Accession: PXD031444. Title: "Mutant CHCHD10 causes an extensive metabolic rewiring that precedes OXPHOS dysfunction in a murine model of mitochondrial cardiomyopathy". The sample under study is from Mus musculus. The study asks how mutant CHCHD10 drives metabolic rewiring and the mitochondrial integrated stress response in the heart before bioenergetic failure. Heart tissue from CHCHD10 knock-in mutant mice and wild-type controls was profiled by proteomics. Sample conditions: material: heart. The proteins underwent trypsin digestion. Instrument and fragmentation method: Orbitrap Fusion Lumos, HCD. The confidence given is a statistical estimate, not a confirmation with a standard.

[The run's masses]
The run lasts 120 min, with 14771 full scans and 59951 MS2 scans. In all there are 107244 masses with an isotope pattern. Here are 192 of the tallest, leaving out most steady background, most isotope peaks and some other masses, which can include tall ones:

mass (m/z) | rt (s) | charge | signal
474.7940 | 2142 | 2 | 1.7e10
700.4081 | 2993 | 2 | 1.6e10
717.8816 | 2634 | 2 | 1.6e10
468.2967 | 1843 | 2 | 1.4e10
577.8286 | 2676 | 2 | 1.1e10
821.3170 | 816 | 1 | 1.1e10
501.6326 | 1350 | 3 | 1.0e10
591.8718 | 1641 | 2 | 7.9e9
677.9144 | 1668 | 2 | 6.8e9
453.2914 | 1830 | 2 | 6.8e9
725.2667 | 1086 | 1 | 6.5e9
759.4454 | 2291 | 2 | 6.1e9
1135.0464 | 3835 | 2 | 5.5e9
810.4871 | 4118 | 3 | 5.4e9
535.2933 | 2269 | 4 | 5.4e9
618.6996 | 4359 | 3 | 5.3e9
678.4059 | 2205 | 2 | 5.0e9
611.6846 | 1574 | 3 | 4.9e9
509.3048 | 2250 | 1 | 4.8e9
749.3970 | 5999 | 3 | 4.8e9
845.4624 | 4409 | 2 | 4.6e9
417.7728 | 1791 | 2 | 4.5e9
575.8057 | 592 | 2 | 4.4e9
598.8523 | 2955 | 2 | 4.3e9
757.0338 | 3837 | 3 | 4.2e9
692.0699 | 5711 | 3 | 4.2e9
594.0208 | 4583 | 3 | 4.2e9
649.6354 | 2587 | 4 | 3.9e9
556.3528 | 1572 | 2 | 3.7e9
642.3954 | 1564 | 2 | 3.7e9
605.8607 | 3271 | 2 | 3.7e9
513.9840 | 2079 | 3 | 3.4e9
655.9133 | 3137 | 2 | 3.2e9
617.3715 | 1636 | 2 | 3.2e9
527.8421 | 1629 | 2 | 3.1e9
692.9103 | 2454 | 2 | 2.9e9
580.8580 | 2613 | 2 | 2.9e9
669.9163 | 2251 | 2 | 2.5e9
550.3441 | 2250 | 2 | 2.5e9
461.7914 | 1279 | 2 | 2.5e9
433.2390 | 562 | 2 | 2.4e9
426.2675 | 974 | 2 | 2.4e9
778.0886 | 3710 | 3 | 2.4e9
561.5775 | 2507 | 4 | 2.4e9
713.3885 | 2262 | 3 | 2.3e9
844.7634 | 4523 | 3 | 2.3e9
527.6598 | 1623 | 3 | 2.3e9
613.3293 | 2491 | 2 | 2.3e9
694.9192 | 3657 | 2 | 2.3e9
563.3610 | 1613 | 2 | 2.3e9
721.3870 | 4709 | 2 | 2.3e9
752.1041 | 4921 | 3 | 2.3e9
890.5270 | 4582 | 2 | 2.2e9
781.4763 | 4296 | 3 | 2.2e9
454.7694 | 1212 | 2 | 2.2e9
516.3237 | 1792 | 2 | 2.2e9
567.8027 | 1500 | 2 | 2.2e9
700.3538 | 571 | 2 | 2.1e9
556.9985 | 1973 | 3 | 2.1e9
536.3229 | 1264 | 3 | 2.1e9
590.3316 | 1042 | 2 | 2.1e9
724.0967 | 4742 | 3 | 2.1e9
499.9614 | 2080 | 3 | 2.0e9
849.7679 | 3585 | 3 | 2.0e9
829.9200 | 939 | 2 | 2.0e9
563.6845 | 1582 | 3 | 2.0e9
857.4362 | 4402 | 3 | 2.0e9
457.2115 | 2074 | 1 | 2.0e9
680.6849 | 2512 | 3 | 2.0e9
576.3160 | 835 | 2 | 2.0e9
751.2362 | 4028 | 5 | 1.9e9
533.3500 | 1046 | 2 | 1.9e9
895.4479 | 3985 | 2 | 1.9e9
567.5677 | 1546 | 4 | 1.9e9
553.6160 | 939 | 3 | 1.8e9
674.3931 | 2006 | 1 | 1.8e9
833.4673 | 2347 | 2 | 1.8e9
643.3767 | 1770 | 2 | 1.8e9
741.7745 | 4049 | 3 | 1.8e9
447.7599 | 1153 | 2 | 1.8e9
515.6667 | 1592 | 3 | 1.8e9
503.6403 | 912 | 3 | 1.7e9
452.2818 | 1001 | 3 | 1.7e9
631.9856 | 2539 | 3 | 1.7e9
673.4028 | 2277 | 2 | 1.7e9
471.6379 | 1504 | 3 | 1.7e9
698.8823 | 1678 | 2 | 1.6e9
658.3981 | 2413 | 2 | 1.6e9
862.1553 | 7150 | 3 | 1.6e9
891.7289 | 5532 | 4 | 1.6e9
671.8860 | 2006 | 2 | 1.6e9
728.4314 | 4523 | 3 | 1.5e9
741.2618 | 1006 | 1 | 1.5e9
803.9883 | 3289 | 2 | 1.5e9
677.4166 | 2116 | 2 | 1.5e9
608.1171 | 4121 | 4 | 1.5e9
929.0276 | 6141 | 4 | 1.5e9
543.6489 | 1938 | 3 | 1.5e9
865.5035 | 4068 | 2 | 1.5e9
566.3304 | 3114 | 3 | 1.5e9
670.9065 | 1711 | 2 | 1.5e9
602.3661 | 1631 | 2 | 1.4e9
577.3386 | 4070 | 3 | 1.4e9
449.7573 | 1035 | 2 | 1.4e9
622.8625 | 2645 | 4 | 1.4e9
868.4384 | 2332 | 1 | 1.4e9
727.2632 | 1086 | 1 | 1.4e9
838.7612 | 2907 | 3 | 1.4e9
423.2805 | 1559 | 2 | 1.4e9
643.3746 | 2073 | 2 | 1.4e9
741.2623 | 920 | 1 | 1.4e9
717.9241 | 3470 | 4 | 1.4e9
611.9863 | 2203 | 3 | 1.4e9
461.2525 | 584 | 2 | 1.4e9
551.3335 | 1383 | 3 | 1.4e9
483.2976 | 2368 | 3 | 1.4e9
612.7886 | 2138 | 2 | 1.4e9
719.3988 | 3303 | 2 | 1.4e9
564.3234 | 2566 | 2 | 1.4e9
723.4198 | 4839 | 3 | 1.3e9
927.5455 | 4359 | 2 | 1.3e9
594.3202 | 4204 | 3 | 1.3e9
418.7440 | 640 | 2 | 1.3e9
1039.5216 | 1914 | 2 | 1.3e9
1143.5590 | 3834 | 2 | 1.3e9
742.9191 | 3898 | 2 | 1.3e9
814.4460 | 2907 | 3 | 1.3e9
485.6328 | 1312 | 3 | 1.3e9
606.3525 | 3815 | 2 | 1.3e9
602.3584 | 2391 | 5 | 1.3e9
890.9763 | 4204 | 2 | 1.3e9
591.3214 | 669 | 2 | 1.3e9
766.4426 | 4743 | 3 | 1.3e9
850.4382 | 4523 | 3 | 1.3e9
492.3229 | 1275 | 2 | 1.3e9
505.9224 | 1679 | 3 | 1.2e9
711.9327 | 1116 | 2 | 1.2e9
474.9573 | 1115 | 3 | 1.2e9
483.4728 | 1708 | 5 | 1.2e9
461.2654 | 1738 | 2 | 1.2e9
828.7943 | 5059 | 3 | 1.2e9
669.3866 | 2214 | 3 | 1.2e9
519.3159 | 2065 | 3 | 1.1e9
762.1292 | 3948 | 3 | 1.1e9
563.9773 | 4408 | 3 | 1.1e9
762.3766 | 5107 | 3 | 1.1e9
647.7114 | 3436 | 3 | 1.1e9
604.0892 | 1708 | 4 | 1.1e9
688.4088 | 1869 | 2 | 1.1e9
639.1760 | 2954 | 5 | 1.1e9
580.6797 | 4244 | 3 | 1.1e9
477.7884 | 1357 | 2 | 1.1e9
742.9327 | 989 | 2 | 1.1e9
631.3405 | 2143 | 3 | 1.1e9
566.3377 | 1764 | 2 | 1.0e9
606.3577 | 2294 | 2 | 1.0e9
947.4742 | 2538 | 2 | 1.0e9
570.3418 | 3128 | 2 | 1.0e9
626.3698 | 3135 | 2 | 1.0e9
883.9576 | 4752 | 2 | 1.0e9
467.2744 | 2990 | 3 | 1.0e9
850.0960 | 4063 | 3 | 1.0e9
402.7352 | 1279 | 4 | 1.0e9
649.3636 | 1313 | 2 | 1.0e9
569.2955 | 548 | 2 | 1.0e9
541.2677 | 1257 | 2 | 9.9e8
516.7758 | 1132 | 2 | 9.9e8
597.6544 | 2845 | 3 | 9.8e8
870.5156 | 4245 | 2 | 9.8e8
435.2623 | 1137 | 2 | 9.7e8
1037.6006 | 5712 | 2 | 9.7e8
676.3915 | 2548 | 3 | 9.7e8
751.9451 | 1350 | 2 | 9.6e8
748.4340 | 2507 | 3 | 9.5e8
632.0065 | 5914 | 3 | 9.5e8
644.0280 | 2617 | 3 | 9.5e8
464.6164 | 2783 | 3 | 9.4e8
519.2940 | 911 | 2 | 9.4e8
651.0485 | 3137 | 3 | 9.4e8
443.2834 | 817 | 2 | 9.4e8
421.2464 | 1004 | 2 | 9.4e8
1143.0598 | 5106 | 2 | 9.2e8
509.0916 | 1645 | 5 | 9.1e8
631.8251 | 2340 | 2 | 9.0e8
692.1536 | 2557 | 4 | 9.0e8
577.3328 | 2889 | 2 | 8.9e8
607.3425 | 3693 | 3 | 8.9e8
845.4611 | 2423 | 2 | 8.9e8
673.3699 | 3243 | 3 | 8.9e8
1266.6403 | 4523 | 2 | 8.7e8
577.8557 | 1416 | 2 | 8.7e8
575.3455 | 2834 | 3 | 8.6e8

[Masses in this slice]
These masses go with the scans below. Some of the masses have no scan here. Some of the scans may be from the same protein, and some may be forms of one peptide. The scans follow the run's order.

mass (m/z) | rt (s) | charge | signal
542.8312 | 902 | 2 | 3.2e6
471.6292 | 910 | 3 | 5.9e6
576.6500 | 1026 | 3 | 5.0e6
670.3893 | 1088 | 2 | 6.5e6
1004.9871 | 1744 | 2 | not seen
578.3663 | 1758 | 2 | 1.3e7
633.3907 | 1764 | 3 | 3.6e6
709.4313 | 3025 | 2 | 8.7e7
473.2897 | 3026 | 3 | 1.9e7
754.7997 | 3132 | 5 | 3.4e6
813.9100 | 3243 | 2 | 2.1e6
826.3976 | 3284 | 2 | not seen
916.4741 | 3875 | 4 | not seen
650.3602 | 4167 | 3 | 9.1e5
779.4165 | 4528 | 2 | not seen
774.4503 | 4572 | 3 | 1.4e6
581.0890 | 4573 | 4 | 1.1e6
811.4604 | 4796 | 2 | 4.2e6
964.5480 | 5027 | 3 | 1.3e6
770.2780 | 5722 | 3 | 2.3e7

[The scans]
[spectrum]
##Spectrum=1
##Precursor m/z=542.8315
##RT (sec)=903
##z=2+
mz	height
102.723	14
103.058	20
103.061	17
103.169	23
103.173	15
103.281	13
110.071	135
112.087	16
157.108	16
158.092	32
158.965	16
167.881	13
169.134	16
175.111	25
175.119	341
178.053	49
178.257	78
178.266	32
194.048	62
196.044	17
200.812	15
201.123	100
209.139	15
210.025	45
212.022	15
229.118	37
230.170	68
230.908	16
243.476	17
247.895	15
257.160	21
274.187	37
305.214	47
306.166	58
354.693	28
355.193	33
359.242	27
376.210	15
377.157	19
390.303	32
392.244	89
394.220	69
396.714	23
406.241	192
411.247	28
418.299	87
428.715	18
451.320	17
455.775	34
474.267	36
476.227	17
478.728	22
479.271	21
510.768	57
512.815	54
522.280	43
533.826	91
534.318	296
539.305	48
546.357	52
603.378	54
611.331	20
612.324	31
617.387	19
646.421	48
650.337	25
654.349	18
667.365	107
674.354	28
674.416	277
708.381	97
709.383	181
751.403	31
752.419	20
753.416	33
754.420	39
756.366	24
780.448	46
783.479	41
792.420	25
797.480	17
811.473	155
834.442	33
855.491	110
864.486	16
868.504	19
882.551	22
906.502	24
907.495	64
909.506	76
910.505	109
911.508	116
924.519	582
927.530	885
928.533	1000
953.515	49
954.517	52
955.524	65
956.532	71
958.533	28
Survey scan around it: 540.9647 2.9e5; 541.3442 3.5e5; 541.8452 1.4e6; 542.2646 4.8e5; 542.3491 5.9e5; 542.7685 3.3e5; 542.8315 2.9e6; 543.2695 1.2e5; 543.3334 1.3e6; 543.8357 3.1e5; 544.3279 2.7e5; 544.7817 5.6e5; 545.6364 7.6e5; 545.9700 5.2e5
Identified fragments:
y1+ +R	175.119
y2+ +V	274.187
y3+ +H	411.247
y5+ +GA	539.305
y6+ +Q	667.365
b1+ +[TMTpro]-L	418.299
b2+ +Q	546.357
b3+ +G	603.378
b4+ +A	674.416
b5+ +H	811.473
b5++	406.241
b6++ +V	455.775
y1-H2O+	157.108
y1-NH3+	158.092
y2-NH3+	257.160
y3-NH3+	394.220
y5-NH3+	522.280
y6-NH3+	650.337
a1+	390.303
a4+	646.421
a5+	783.479
parent-H2O++	533.826
parent-NH3++	534.318
Imm-H	110.071
Imm-R-NH3	112.087
whole tag	305.214
Rank 1: [TMTpro]-LQGAHVR - 0.99
From: Histidine--tRNA ligase, cytoplasmic (Hars1, Q61035)

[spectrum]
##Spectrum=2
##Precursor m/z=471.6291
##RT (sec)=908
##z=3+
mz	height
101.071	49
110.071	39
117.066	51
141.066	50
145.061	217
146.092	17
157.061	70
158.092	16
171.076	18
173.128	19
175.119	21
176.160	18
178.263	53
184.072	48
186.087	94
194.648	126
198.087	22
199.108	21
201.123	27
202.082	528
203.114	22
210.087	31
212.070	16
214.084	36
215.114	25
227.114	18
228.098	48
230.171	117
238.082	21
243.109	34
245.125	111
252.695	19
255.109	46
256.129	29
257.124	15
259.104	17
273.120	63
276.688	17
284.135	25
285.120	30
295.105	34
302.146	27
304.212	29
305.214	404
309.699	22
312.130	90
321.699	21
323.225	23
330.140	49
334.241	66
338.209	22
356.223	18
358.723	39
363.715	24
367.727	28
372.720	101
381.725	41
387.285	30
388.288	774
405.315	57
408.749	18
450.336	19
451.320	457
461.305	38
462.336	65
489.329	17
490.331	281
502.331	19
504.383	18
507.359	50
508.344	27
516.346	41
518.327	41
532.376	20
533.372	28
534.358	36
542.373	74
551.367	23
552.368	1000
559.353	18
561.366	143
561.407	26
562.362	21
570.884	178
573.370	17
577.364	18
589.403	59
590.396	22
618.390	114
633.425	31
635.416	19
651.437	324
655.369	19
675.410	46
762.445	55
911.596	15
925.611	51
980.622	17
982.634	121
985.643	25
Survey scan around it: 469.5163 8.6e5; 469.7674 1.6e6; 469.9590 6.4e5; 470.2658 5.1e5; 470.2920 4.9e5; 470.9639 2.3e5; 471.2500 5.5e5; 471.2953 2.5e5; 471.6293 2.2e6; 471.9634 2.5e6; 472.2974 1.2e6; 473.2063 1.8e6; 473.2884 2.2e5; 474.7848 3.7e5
Identified fragments:
y1+ +K[TMTpro]	451.320
y2+ +T	552.368
y2++	276.688
y3+ +V	651.437
y4++ +K[TMTpro]	542.373
y5++ +G	570.884
b2+ +SG	145.061
b3+ +G	202.082
b4+ +A	273.120
b5+ +G	330.140
b6+ +K[TMTpro]	762.445
b6++	381.725
y2-H2O+	534.358
y3-H2O+	633.425
y4-H2O++	533.372
b3-H2O+	184.072
b4-H2O+	255.109
b5-H2O+	312.130
b6-H2O++	372.720
a2+	117.066
a4+	245.125
a5+	302.146
int VT-CO	173.128
int GGA	186.087
int VT	201.123
int GGAG	243.109
int GK[TMTpro]-CO	462.336
int GK[TMTpro]	490.331
int K[TMTpro]V-CO	504.383
int K[TMTpro]V	532.376
int AGK[TMTpro]	561.366
int GK[TMTpro]V	589.403
int GAGK[TMTpro]	618.390
whole tag	305.214
Rank 1: SGGAGK[TMTpro]VTK[TMTpro] - 0.99
From: Elongation factor 1-alpha 2 (Eef1a2, P62631)

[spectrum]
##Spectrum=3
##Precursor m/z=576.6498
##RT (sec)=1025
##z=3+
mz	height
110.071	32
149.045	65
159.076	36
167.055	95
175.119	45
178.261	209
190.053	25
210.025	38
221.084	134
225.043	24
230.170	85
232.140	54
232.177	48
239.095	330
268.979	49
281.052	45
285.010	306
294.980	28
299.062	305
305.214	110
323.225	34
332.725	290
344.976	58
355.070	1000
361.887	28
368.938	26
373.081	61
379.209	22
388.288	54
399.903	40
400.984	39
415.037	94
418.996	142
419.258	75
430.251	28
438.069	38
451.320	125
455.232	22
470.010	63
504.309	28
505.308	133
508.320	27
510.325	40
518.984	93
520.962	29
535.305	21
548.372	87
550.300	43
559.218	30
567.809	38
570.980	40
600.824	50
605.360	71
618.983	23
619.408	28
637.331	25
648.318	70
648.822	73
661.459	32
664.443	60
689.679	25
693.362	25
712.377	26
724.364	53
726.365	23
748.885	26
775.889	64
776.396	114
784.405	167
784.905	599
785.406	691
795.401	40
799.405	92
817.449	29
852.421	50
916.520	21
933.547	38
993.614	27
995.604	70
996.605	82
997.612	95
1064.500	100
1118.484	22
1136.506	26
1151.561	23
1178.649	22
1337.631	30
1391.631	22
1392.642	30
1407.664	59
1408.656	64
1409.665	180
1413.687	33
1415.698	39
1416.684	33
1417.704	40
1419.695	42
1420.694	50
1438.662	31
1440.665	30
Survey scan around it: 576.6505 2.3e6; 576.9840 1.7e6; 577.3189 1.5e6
Identified fragments:
y1+ +K[TMTpro]	451.320
y3+ +GR	664.443
y3++	332.725
y6+ +GPD	933.547
y9+ +SSA	1178.649
b1+ +[TMTpro]-N	419.258
b2+ +M	550.300
b3+ +S	637.331
b4+ +S	724.364
b5+ +A	795.401
b6+ +G	852.421
b8+ +PD	1064.500
y5-NH3++	430.251
y6-NH3+	916.520
parent-NH3+++	570.980
whole tag	305.214
Rank 1: [TMTpro]-NMSSAGPDGRK[TMTpro] - 0.90
From: Plakophilin-2 (Pkp2, Q9CQ73)

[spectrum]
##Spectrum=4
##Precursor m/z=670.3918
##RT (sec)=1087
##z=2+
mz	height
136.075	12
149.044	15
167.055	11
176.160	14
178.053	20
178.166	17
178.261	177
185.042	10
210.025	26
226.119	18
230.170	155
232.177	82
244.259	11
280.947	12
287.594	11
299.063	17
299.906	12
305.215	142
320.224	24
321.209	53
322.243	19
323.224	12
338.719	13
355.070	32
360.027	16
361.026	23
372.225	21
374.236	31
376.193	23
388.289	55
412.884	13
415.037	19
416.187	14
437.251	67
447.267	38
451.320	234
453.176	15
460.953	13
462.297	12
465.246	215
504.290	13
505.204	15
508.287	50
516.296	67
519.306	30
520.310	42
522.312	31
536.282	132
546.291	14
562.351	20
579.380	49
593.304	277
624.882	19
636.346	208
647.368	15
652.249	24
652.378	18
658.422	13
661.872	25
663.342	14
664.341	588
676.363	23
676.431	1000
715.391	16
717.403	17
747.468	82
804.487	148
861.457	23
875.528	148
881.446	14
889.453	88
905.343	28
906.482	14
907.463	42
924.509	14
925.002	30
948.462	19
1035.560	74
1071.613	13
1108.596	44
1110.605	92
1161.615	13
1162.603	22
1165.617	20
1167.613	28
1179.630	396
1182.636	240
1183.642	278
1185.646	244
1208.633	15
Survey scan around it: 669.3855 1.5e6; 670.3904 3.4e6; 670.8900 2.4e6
Identified fragments:
y1+ +K[TMTpro]	451.320
y2+ +Q	579.380
y3+ +P	676.431
y4+ +A	747.468
y4++	374.236
y5+ +G	804.487
y6+ +A	875.528
b1+ +[TMTpro]-C[Carbamidomethyl]	465.246
b2+ +A	536.282
b3+ +G	593.304
b4+ +A	664.341
b6+ +PQ	889.453
y2-NH3+	562.351
y3-H2O+	658.422
a1+	437.251
a2+	508.287
a4+	636.346
a6+	861.457
parent-NH3++	661.872
int PQ	226.119
whole tag	305.215
Rank 1: [TMTpro]-C[Carbamidomethyl]AGAPQK[TMTpro] - 0.90
From: Sulfide:quinone oxidoreductase, mitochondrial (Sqor, Q9R112)

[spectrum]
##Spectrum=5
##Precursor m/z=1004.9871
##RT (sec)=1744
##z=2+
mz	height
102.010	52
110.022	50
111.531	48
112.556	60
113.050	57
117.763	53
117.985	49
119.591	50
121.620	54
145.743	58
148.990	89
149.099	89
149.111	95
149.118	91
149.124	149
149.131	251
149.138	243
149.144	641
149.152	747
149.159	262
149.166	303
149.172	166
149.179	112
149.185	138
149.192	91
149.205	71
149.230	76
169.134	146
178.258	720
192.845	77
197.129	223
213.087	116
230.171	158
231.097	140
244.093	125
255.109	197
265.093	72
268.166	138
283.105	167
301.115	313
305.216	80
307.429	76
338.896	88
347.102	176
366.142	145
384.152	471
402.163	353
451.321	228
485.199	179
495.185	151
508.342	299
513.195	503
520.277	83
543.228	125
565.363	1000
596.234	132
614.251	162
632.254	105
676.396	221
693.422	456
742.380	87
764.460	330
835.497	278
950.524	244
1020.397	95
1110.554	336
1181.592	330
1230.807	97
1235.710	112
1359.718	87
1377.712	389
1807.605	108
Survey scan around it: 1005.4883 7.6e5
Identified fragments:
y1+ +K[TMTpro]	451.321
y2+ +G	508.342
y3+ +G	565.363
y4+ +Q	693.422
y5+ +A	764.460
y6+ +A	835.497
y7+ +D	950.524
y8+ +C[Carbamidomethyl]	1110.554
y9+ +A	1181.592
y11+ +PV	1377.712
b3+ +[Acetyl]-SGG	244.093
b4+ +G	301.115
b5+ +T	402.163
b7+ +ET	632.254
y4-NH3+	676.396
b4-H2O+	283.105
b5-H2O+	384.152
b6-H2O+	513.195
int PV-CO	169.134
int PV	197.129
int TE-H2O	213.087
int TE	231.097
int PVA	268.166
int AC[Carbamidomethyl]D	347.102
int PVAC[Carbamidomethyl]D	543.228
whole tag	305.216
Rank 1: [Acetyl]-SGGGTETPVAC[Carbamidomethyl]DAAQGGK[TMTpro] - 0.99
From: Biogenesis of lysosome-related organelles complex 1 subunit 5 (Bloc1s5, Q8R015)

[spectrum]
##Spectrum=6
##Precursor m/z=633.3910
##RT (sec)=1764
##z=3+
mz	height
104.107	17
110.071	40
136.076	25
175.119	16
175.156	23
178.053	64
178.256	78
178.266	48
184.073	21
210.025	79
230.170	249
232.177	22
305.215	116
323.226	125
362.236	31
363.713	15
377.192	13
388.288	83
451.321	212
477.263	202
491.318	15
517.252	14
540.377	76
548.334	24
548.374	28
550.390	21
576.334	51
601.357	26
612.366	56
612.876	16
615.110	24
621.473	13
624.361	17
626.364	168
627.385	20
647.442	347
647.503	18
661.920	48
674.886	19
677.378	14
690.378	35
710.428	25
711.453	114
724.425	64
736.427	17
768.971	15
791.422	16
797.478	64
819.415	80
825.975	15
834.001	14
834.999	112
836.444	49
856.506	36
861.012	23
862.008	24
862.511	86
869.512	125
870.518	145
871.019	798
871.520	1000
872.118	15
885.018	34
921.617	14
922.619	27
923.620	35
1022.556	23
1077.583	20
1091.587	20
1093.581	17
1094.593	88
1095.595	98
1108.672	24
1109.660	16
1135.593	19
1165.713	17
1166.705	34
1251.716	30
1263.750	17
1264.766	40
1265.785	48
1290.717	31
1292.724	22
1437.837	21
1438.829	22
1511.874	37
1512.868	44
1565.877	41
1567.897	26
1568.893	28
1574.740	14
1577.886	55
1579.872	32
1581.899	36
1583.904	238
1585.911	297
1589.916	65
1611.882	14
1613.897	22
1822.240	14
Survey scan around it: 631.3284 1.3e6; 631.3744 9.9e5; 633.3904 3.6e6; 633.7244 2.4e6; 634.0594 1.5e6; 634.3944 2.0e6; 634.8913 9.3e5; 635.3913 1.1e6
Identified fragments:
y1+ +K[TMTpro]	451.321
y2+ +V	550.390
y3+ +P	647.442
y4++ +K[TMTpro]	540.377
y7++ +GGE	661.920
y8++ +V	711.453
y9++ +D	768.971
b1+ +[TMTpro]-G	362.236
b2+ +D	477.263
b3+ +V	576.334
b5+ +GG	690.378
b6+ +E	819.415
b7+ +K[TMTpro]	1251.716
b7++	626.364
b8++ +P	674.886
b9++ +V	724.425
a3+	548.334
a6+	791.422
parent-H2O+++	627.385
whole tag	305.215
Rank 1: [TMTpro]-GDVGGEK[TMTpro]PVK[TMTpro] - 0.99
From: Synemin (Synm, Q70IV5)

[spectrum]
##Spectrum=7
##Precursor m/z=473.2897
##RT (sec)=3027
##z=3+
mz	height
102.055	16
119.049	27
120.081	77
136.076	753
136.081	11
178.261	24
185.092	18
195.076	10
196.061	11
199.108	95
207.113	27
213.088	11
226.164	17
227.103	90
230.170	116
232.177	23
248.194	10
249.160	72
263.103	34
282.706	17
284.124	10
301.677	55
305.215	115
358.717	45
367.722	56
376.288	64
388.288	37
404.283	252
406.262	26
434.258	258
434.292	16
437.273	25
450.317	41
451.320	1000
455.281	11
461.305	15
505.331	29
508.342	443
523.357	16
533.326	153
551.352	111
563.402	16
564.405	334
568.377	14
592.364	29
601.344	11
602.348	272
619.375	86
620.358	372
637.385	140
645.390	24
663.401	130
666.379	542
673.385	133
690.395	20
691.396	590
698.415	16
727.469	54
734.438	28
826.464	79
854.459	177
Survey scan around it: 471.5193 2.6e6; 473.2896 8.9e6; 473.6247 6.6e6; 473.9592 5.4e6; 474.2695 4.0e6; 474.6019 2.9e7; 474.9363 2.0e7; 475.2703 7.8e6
Identified fragments:
y1+ +K[TMTpro]	451.320
y1++	226.164
y2+ +I	564.405
y2++	282.706
y3+ +Y	727.469
b1+ +[TMTpro]-E	434.258
b2+ +V	533.326
b3+ +S	620.358
b4+ +A	691.396
b5+ +Y	854.459
y1-NH3+	434.292
b3-H2O+	602.348
b4-H2O+	673.385
a1+	406.262
a2+	505.331
a3+	592.364
a4+	663.401
a5+	826.464
Imm-E	102.055
Imm-Y	136.076
whole tag	305.215
Rank 1: [TMTpro]-EVSAYIK[TMTpro] - 0.98
From: Elongation factor 1-alpha 2 (Eef1a2, P62631)

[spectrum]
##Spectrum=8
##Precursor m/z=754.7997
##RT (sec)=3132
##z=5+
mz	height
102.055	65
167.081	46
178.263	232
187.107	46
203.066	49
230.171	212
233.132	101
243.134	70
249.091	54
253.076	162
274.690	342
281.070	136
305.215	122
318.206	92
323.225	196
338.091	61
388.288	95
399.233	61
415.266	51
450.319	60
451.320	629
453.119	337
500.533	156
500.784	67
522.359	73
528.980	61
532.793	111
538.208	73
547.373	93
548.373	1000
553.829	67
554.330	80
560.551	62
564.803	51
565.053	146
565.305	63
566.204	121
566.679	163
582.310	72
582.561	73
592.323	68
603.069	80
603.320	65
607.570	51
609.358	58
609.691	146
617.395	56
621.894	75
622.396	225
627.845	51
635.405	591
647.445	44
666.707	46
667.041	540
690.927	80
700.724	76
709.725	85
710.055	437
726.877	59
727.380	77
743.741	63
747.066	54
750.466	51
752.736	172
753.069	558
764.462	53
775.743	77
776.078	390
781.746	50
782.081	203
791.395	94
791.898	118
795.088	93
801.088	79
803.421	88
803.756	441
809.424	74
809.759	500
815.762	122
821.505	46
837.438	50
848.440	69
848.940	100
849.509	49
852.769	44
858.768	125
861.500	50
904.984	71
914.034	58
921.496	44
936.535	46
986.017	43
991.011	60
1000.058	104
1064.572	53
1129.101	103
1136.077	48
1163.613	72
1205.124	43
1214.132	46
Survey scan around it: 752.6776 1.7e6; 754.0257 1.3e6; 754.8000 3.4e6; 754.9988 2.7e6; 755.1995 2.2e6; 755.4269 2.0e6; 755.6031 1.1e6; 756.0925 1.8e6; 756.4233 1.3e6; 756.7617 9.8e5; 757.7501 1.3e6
Identified fragments: no assignments
Rank 1: no confident match

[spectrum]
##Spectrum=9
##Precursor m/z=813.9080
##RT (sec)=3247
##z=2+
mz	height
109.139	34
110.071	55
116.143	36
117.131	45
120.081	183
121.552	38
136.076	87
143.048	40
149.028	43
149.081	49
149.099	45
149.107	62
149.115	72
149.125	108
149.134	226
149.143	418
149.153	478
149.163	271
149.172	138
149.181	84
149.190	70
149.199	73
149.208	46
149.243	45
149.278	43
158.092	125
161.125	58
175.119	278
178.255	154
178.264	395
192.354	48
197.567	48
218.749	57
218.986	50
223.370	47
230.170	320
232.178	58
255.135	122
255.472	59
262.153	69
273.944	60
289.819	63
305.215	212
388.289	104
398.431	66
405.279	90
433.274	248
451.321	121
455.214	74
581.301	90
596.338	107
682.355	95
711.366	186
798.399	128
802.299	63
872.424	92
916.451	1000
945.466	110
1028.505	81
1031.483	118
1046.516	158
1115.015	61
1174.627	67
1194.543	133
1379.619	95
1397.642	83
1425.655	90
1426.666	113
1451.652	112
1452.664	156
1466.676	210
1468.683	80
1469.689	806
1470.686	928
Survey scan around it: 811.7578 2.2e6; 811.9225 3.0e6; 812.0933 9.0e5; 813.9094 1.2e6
Identified fragments:
y1+ +R	175.119
y2+ +S	262.153
y5+ +FTA	581.301
y6+ +T	682.355
y8+ +SF	916.451
y9+ +D	1031.483
y10+ +Y	1194.543
b1+ +[TMTpro]-Q	433.274
b2+ +Y	596.338
b3+ +D	711.366
b4+ +S	798.399
b5+ +F	945.466
b6+ +T	1046.516
y1-NH3+	158.092
b6-H2O+	1028.505
a1+	405.279
Imm-F	120.081
Imm-Y	136.076
whole tag	305.215
Rank 1: [TMTpro]-QYDSFTFTASR - 0.99
From: Transmembrane emp24 domain-containing protein 7 (Tmed7, D3YZZ5)

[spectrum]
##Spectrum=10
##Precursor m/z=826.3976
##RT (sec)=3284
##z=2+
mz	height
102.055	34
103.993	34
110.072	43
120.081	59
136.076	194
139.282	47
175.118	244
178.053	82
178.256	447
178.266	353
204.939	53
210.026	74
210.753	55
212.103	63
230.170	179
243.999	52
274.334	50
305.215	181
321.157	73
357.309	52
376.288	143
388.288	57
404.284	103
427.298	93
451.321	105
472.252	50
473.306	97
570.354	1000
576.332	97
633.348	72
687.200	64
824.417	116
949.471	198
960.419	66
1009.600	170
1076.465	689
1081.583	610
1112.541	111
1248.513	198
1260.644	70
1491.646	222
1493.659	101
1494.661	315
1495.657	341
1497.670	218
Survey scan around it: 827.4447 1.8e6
Identified fragments:
y1+ +R	175.118
y9+	1076.465
y11+ +GD	1248.513
b1+ +[TMTpro]-V	404.284
b3+ +GD	576.332
b4+ +G	633.348
b7+ +MNA	949.471
b8+ +Y	1112.541
y2-NH3+	321.157
a1+	376.288
Imm-Y	136.076
whole tag	305.215
Rank 1: [TMTpro]-VGDGMNAYMAYR - 0.99
From: Sorting nexin-2 (Snx2, Q9CWK8)

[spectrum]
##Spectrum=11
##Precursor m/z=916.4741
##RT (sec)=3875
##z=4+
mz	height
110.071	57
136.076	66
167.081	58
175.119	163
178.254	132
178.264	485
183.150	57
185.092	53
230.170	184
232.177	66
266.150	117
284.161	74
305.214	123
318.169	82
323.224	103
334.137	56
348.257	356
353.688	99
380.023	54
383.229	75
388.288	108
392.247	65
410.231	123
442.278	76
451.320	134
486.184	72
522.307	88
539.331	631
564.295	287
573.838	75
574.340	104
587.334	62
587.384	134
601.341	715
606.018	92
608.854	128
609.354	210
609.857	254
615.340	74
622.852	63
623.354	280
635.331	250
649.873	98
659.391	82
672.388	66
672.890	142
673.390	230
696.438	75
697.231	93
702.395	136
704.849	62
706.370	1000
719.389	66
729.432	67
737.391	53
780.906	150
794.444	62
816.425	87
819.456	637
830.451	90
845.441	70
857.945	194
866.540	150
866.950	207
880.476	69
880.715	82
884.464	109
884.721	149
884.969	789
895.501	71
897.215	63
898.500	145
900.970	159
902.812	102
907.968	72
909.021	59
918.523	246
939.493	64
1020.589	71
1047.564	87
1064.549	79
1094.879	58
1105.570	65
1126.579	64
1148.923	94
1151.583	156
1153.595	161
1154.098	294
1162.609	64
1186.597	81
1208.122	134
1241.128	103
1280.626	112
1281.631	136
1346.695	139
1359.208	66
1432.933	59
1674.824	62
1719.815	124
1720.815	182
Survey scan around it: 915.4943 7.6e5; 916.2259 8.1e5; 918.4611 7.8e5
Identified fragments:
y1+ +R	175.119
y4+ +PLG	442.278
y5+ +P	539.331
y6+ +Y	702.395
y7+ +Q	830.451
y9+ +FS	1064.549
y10+ +S	1151.583
y11+ +E	1280.626
b1+ +[TMTpro]-S	392.247
b3+ +GD	564.295
b4+ +A	635.331
b5+ +A	706.370
b6+ +I	819.456
b7+ +V	918.523
b8+ +E	1047.564
y5-NH3+	522.307
y15-CH4SO+	1719.815
int PGK[TMTpro]	587.384
Imm-Y	136.076
whole tag	305.214
y11+ iso1	1281.631
y15-CH4SO+ iso1	1720.815
Rank 1: [TMTpro]-SGDAAIVEM[Oxidation]VPGK[TMTpro]PM[Oxidation]C[Carbamidomethyl]VESFSQYPPLGR - 0.98
From: Elongation factor 1-alpha 2 (Eef1a2, P62631)

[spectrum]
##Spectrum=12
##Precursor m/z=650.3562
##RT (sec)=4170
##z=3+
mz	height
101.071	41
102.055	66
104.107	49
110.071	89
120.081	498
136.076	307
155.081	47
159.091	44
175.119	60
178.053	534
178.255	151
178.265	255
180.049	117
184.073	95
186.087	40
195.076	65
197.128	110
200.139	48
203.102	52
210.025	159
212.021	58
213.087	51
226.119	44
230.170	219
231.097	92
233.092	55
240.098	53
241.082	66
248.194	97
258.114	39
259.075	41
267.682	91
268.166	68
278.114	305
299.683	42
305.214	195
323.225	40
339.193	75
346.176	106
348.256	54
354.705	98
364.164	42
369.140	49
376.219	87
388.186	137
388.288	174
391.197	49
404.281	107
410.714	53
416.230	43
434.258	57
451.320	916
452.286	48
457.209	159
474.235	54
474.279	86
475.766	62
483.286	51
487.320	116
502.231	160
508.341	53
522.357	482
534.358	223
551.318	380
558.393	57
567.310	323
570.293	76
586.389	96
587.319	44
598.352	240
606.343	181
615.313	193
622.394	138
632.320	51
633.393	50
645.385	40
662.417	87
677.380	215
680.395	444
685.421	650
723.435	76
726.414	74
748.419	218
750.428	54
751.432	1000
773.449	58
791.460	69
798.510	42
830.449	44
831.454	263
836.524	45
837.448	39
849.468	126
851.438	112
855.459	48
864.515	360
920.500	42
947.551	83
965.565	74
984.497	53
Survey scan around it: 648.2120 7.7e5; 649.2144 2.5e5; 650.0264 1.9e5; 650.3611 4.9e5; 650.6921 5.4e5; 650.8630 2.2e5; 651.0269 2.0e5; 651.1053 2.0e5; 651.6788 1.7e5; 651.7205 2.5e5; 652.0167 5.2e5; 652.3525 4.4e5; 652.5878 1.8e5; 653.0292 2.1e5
Identified fragments:
y1+ +K[TMTpro]	451.320
y2+ +M[Oxidation]	598.352
y2++	299.683
y3+ +Q	726.414
y4+ +E	855.459
y5+ +E	984.497
b1+ +[TMTpro]-F	452.286
b2+ +D	567.310
b3+ +L	680.395
b4+ +A	751.432
b5+ +L	864.515
b6+ +T	965.565
y2-CH4SO+	534.358
y2-CH4SO++	267.682
y3-CH4SO+	662.417
y4-CH4SO+	791.460
y4-H2O+	837.448
y5-CH4SO+	920.500
b6-H2O+	947.551
a4+	723.435
a5+	836.524
Imm-Q	101.071
Imm-E	102.055
Imm-F	120.081
whole tag	305.214
Rank 1: [TMTpro]-FDLALTEEQM[Oxidation]K[TMTpro] - 0.99
From: Large ribosomal subunit protein bL19m (Mrpl19, Q9D338)

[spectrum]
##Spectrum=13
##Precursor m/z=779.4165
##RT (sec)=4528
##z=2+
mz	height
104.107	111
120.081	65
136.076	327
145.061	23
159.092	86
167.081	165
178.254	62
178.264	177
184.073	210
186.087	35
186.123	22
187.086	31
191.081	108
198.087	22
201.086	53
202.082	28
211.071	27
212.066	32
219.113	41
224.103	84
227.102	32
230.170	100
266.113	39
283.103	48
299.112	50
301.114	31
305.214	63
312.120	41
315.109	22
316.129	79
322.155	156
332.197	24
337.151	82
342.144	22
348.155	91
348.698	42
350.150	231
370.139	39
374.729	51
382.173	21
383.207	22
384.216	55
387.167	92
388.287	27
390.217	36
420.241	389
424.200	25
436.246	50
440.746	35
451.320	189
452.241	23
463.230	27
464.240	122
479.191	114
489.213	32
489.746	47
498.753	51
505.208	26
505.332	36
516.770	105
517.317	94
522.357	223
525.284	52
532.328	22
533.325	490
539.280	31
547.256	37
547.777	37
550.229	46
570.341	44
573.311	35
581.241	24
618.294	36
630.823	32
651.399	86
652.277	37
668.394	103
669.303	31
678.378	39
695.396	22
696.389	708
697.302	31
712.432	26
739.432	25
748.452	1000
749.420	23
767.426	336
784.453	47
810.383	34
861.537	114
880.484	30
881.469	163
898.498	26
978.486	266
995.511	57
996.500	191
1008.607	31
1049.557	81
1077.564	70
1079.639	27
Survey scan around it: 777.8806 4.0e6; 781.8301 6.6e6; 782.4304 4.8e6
Identified fragments:
y1+ +K[TMTpro]	451.320
y2+ +A	522.357
y3+ +E	651.399
y4+ +P	748.452
y5+ +L	861.537
y6+ +F	1008.607
y7+ +A	1079.639
b2+ +YW	350.150
b3+ +E	479.191
b4+ +A	550.229
b5+ +F	697.302
b6+ +L	810.383
y2-NH3+	505.332
a2+	322.155
a5+	669.303
int AFL	332.197
int EAF	348.155
int WEA	387.167
Imm-F	120.081
Imm-Y	136.076
Imm-W	159.092
whole tag	305.214
Rank 1: YWEAFLPEAK[TMTpro] - 0.99
From: Sorting nexin-2 (Snx2, Q9CWK8) (or a close relative)

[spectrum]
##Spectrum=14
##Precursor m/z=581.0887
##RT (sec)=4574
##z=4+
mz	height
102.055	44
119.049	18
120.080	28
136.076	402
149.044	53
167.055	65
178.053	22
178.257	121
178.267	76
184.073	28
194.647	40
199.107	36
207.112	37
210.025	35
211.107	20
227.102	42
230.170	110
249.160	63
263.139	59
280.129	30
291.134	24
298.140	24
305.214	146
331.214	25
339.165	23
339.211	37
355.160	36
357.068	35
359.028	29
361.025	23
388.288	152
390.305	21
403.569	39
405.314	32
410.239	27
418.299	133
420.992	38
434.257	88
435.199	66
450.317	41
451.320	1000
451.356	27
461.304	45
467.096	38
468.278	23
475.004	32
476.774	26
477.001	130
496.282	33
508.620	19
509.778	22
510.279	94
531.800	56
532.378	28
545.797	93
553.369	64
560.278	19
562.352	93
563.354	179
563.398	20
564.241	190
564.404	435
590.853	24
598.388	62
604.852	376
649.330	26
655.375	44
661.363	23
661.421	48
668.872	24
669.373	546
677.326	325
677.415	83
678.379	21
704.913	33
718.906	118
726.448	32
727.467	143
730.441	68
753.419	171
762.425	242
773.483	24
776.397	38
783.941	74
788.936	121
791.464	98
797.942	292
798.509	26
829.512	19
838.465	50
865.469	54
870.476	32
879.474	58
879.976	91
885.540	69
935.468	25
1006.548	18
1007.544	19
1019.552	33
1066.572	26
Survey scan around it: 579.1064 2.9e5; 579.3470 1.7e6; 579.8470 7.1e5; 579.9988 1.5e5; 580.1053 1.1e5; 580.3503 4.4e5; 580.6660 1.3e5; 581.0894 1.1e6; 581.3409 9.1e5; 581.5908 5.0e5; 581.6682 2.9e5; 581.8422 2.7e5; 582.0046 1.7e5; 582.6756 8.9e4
Relative to scan 7, the neutral mass is about 903.48 Da heavier. Shared peaks include scan 7's y1+, y2+ and y3+.
Identified fragments:
y1+ +K[TMTpro]	451.320
y2+ +I	564.404
y3+ +Y	727.467
y4+ +A	798.509
y5+ +S	885.540
y8++ +K[TMTpro]EV	773.483
b3+ +RYD	435.199
b4+ +E	564.241
b5+ +I	677.326
b5++	339.165
b6+ +V	776.397
b7++ +K[TMTpro]	604.852
b7+++	403.569
b8++ +E	669.373
b9++ +V	718.906
b10++ +S	762.425
b10+++	508.620
b11++ +A	797.942
b12++ +Y	879.474
b10-H2O++	753.419
b11-H2O++	788.936
b12-H2O++	870.476
a5+	649.330
int VK[TMTpro]	532.378
int K[TMTpro]E	562.352
int VK[TMTpro]E	661.421
Imm-E	102.055
Imm-Y	136.076
whole tag	305.214
b12++ iso1	879.976
Rank 1: RYDEIVK[TMTpro]EVSAYIK[TMTpro] - 0.99
From: Elongation factor 1-alpha 2 (Eef1a2, P62631)

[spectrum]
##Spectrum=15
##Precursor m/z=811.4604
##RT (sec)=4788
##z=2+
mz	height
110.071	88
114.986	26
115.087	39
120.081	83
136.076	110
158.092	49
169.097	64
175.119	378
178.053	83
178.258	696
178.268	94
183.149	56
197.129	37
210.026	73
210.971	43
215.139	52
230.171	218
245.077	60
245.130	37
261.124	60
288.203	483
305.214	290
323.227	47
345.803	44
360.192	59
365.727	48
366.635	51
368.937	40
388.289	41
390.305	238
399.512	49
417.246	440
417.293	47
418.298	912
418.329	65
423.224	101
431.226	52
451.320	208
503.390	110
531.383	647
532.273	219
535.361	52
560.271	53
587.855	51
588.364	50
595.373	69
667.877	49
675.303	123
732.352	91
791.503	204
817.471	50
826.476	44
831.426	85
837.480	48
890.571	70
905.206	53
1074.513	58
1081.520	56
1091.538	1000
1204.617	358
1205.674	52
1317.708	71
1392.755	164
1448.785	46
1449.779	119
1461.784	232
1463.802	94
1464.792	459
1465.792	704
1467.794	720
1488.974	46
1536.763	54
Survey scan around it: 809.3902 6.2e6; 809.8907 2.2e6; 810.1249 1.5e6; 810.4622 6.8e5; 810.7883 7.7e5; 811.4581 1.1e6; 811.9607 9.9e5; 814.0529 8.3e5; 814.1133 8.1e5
Identified fragments:
y1+ +R	175.119
y2+ +L	288.203
y3+ +E	417.246
y4+ +D	532.273
y6+ +AE	732.352
y7+ +V	831.426
y9+ +PY	1091.538
y10+ +L	1204.617
b1+ +[TMTpro]-L	418.298
b2+ +L	531.383
b4+ +PY	791.503
b5+ +V	890.571
b8+ +AED	1205.674
y1-NH3+	158.092
y9-NH3+	1074.513
a1+	390.305
a2+	503.390
int ED	245.077
int PY	261.124
int PYV	360.192
int PYVA	431.226
int PYVAE	560.271
int PYVAED	675.303
Imm-Y	136.076
whole tag	305.214
Rank 1: [TMTpro]-LLPYVAEDELR - 0.99
From: Platelet glycoprotein Ib beta chain (Gp1bb, P56400)

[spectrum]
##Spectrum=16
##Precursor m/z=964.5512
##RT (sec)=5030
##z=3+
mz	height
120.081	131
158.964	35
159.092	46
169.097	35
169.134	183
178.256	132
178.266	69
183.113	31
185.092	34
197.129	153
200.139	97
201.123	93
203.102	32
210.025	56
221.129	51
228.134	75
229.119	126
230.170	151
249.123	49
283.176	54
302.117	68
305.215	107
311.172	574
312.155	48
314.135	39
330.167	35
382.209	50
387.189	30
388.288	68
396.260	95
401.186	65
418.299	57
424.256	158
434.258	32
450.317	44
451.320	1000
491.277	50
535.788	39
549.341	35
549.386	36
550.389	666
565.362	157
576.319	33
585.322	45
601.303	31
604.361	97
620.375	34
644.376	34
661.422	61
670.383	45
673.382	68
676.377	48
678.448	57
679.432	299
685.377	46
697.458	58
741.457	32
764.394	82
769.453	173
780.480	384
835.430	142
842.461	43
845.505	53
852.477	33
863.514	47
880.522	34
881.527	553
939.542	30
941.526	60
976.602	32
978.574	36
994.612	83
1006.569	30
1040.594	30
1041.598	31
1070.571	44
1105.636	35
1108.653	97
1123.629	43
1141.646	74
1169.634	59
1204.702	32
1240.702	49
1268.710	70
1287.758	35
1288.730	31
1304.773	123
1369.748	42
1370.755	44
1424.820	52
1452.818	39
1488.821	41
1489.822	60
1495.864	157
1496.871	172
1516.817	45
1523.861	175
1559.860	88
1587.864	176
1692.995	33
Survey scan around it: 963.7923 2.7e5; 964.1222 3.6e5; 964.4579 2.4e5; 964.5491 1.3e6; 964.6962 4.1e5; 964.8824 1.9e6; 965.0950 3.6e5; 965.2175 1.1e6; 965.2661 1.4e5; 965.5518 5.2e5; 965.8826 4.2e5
Identified fragments:
y1+ +K[TMTpro]	451.320
y2+ +V	550.389
y3+ +E	679.432
y4+ +T	780.480
y5+ +T	881.527
y6+ +I	994.612
y7+ +N	1108.653
y8++ +V	604.361
y9+ +P	1304.773
b2+ +VE	229.119
b3+ +T	330.167
b4+ +G	387.189
b7+ +ILR	769.453
b10+ +P[Oxidation]GM	1070.571
b10++	535.788
b11+ +V	1169.634
b11++	585.322
b12+ +V	1268.710
b13+ +T	1369.748
b13++	685.377
b14+ +F	1516.817
b15+ +A	1587.864
y3-H2O+	661.422
y5-H2O+	863.514
y6-H2O+	976.602
y9-NH3+	1287.758
y9-NH3++	644.376
b3-H2O+	312.155
b11-H2O++	576.319
b13-H2O++	676.377
a2+	201.123
a7+	741.457
a11+	1141.646
a12+	1240.702
a14+	1488.821
a15+	1559.860
int AP	169.097
int PV-CO	169.134
int TT-H2O	185.092
int PV	197.129
int NI-CO	200.139
int TT	203.102
int TF-CO	221.129
int NI	228.134
int TF	249.123
int P[Oxidation]GM	302.117
int PVN	311.172
int APVN	382.209
int P[Oxidation]GMV	401.186
int PVNI	424.256
int P[Oxidation]GMVVT	601.303
Imm-F	120.081
whole tag	305.215
b13+ iso1	1370.755
a14+ iso1	1489.822
Rank 1: VETGILRP[Oxidation]GMVVTFAPVNITTEVK[TMTpro] - 0.65; or VETGILRPGM[Oxidation]VVTFAPVNITTEVK[TMTpro] - 0.30
These differ only in where the modification sits.
From: Elongation factor 1-alpha 2 (Eef1a2, P62631)

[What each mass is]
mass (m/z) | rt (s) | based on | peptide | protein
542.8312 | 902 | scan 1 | [TMTpro]-LQGAHVR | Hars1
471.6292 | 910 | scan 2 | SGGAGK[TMTpro]VTK[TMTpro] | Eef1a2
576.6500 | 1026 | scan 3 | [TMTpro]-NMSSAGPDGRK[TMTpro] | Pkp2
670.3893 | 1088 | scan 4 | [TMTpro]-C[Carbamidomethyl]AGAPQK[TMTpro] | Sqor
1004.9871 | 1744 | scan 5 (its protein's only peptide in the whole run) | [Acetyl]-SGGGTETPVAC[Carbamidomethyl]DAAQGGK[TMTpro] | Bloc1s5 (rests on one peptide)
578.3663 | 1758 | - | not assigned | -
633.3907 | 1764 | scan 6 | [TMTpro]-GDVGGEK[TMTpro]PVK[TMTpro] | Synm
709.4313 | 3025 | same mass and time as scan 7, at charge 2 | [TMTpro]-EVSAYIK[TMTpro] | Eef1a2
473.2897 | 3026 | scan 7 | [TMTpro]-EVSAYIK[TMTpro] | Eef1a2
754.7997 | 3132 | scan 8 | not assigned | -
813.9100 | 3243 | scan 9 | [TMTpro]-QYDSFTFTASR | Tmed7
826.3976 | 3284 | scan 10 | [TMTpro]-VGDGMNAYMAYR | Snx2
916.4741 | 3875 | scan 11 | [TMTpro]-SGDAAIVEM[Oxidation]VPGK[TMTpro]PM[Oxidation]C[Carbamidomethyl]VESFSQYPPLGR | Eef1a2
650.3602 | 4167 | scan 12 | [TMTpro]-FDLALTEEQM[Oxidation]K[TMTpro] | Mrpl19
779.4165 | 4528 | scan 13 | YWEAFLPEAK[TMTpro] | Snx2 (or a close relative)
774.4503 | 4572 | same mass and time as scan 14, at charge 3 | RYDEIVK[TMTpro]EVSAYIK[TMTpro] | Eef1a2
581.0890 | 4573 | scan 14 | RYDEIVK[TMTpro]EVSAYIK[TMTpro] | Eef1a2
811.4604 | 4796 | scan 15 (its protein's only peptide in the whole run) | [TMTpro]-LLPYVAEDELR | Gp1bb (rests on one peptide)
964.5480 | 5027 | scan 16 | VETGILRP[Oxidation]GMVVTFAPVNITTEVK[TMTpro] (site uncertain) | Eef1a2
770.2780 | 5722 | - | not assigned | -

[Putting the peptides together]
- Scans 2, 7, 11, 14 and 16: 5 peptides of Elongation factor 1-alpha 2 (Eef1a2, P62631). These scans cover residues 166-179, 267-290, 396-423 and 445-453 of its 463 residues.
- Scans 10 and 13: 2 peptides of Sorting nexin-2 (Snx2, Q9CWK8). These scans cover residues 152-163 and 507-516 of its 519 residues. 1 of the peptides could also come from a close relative.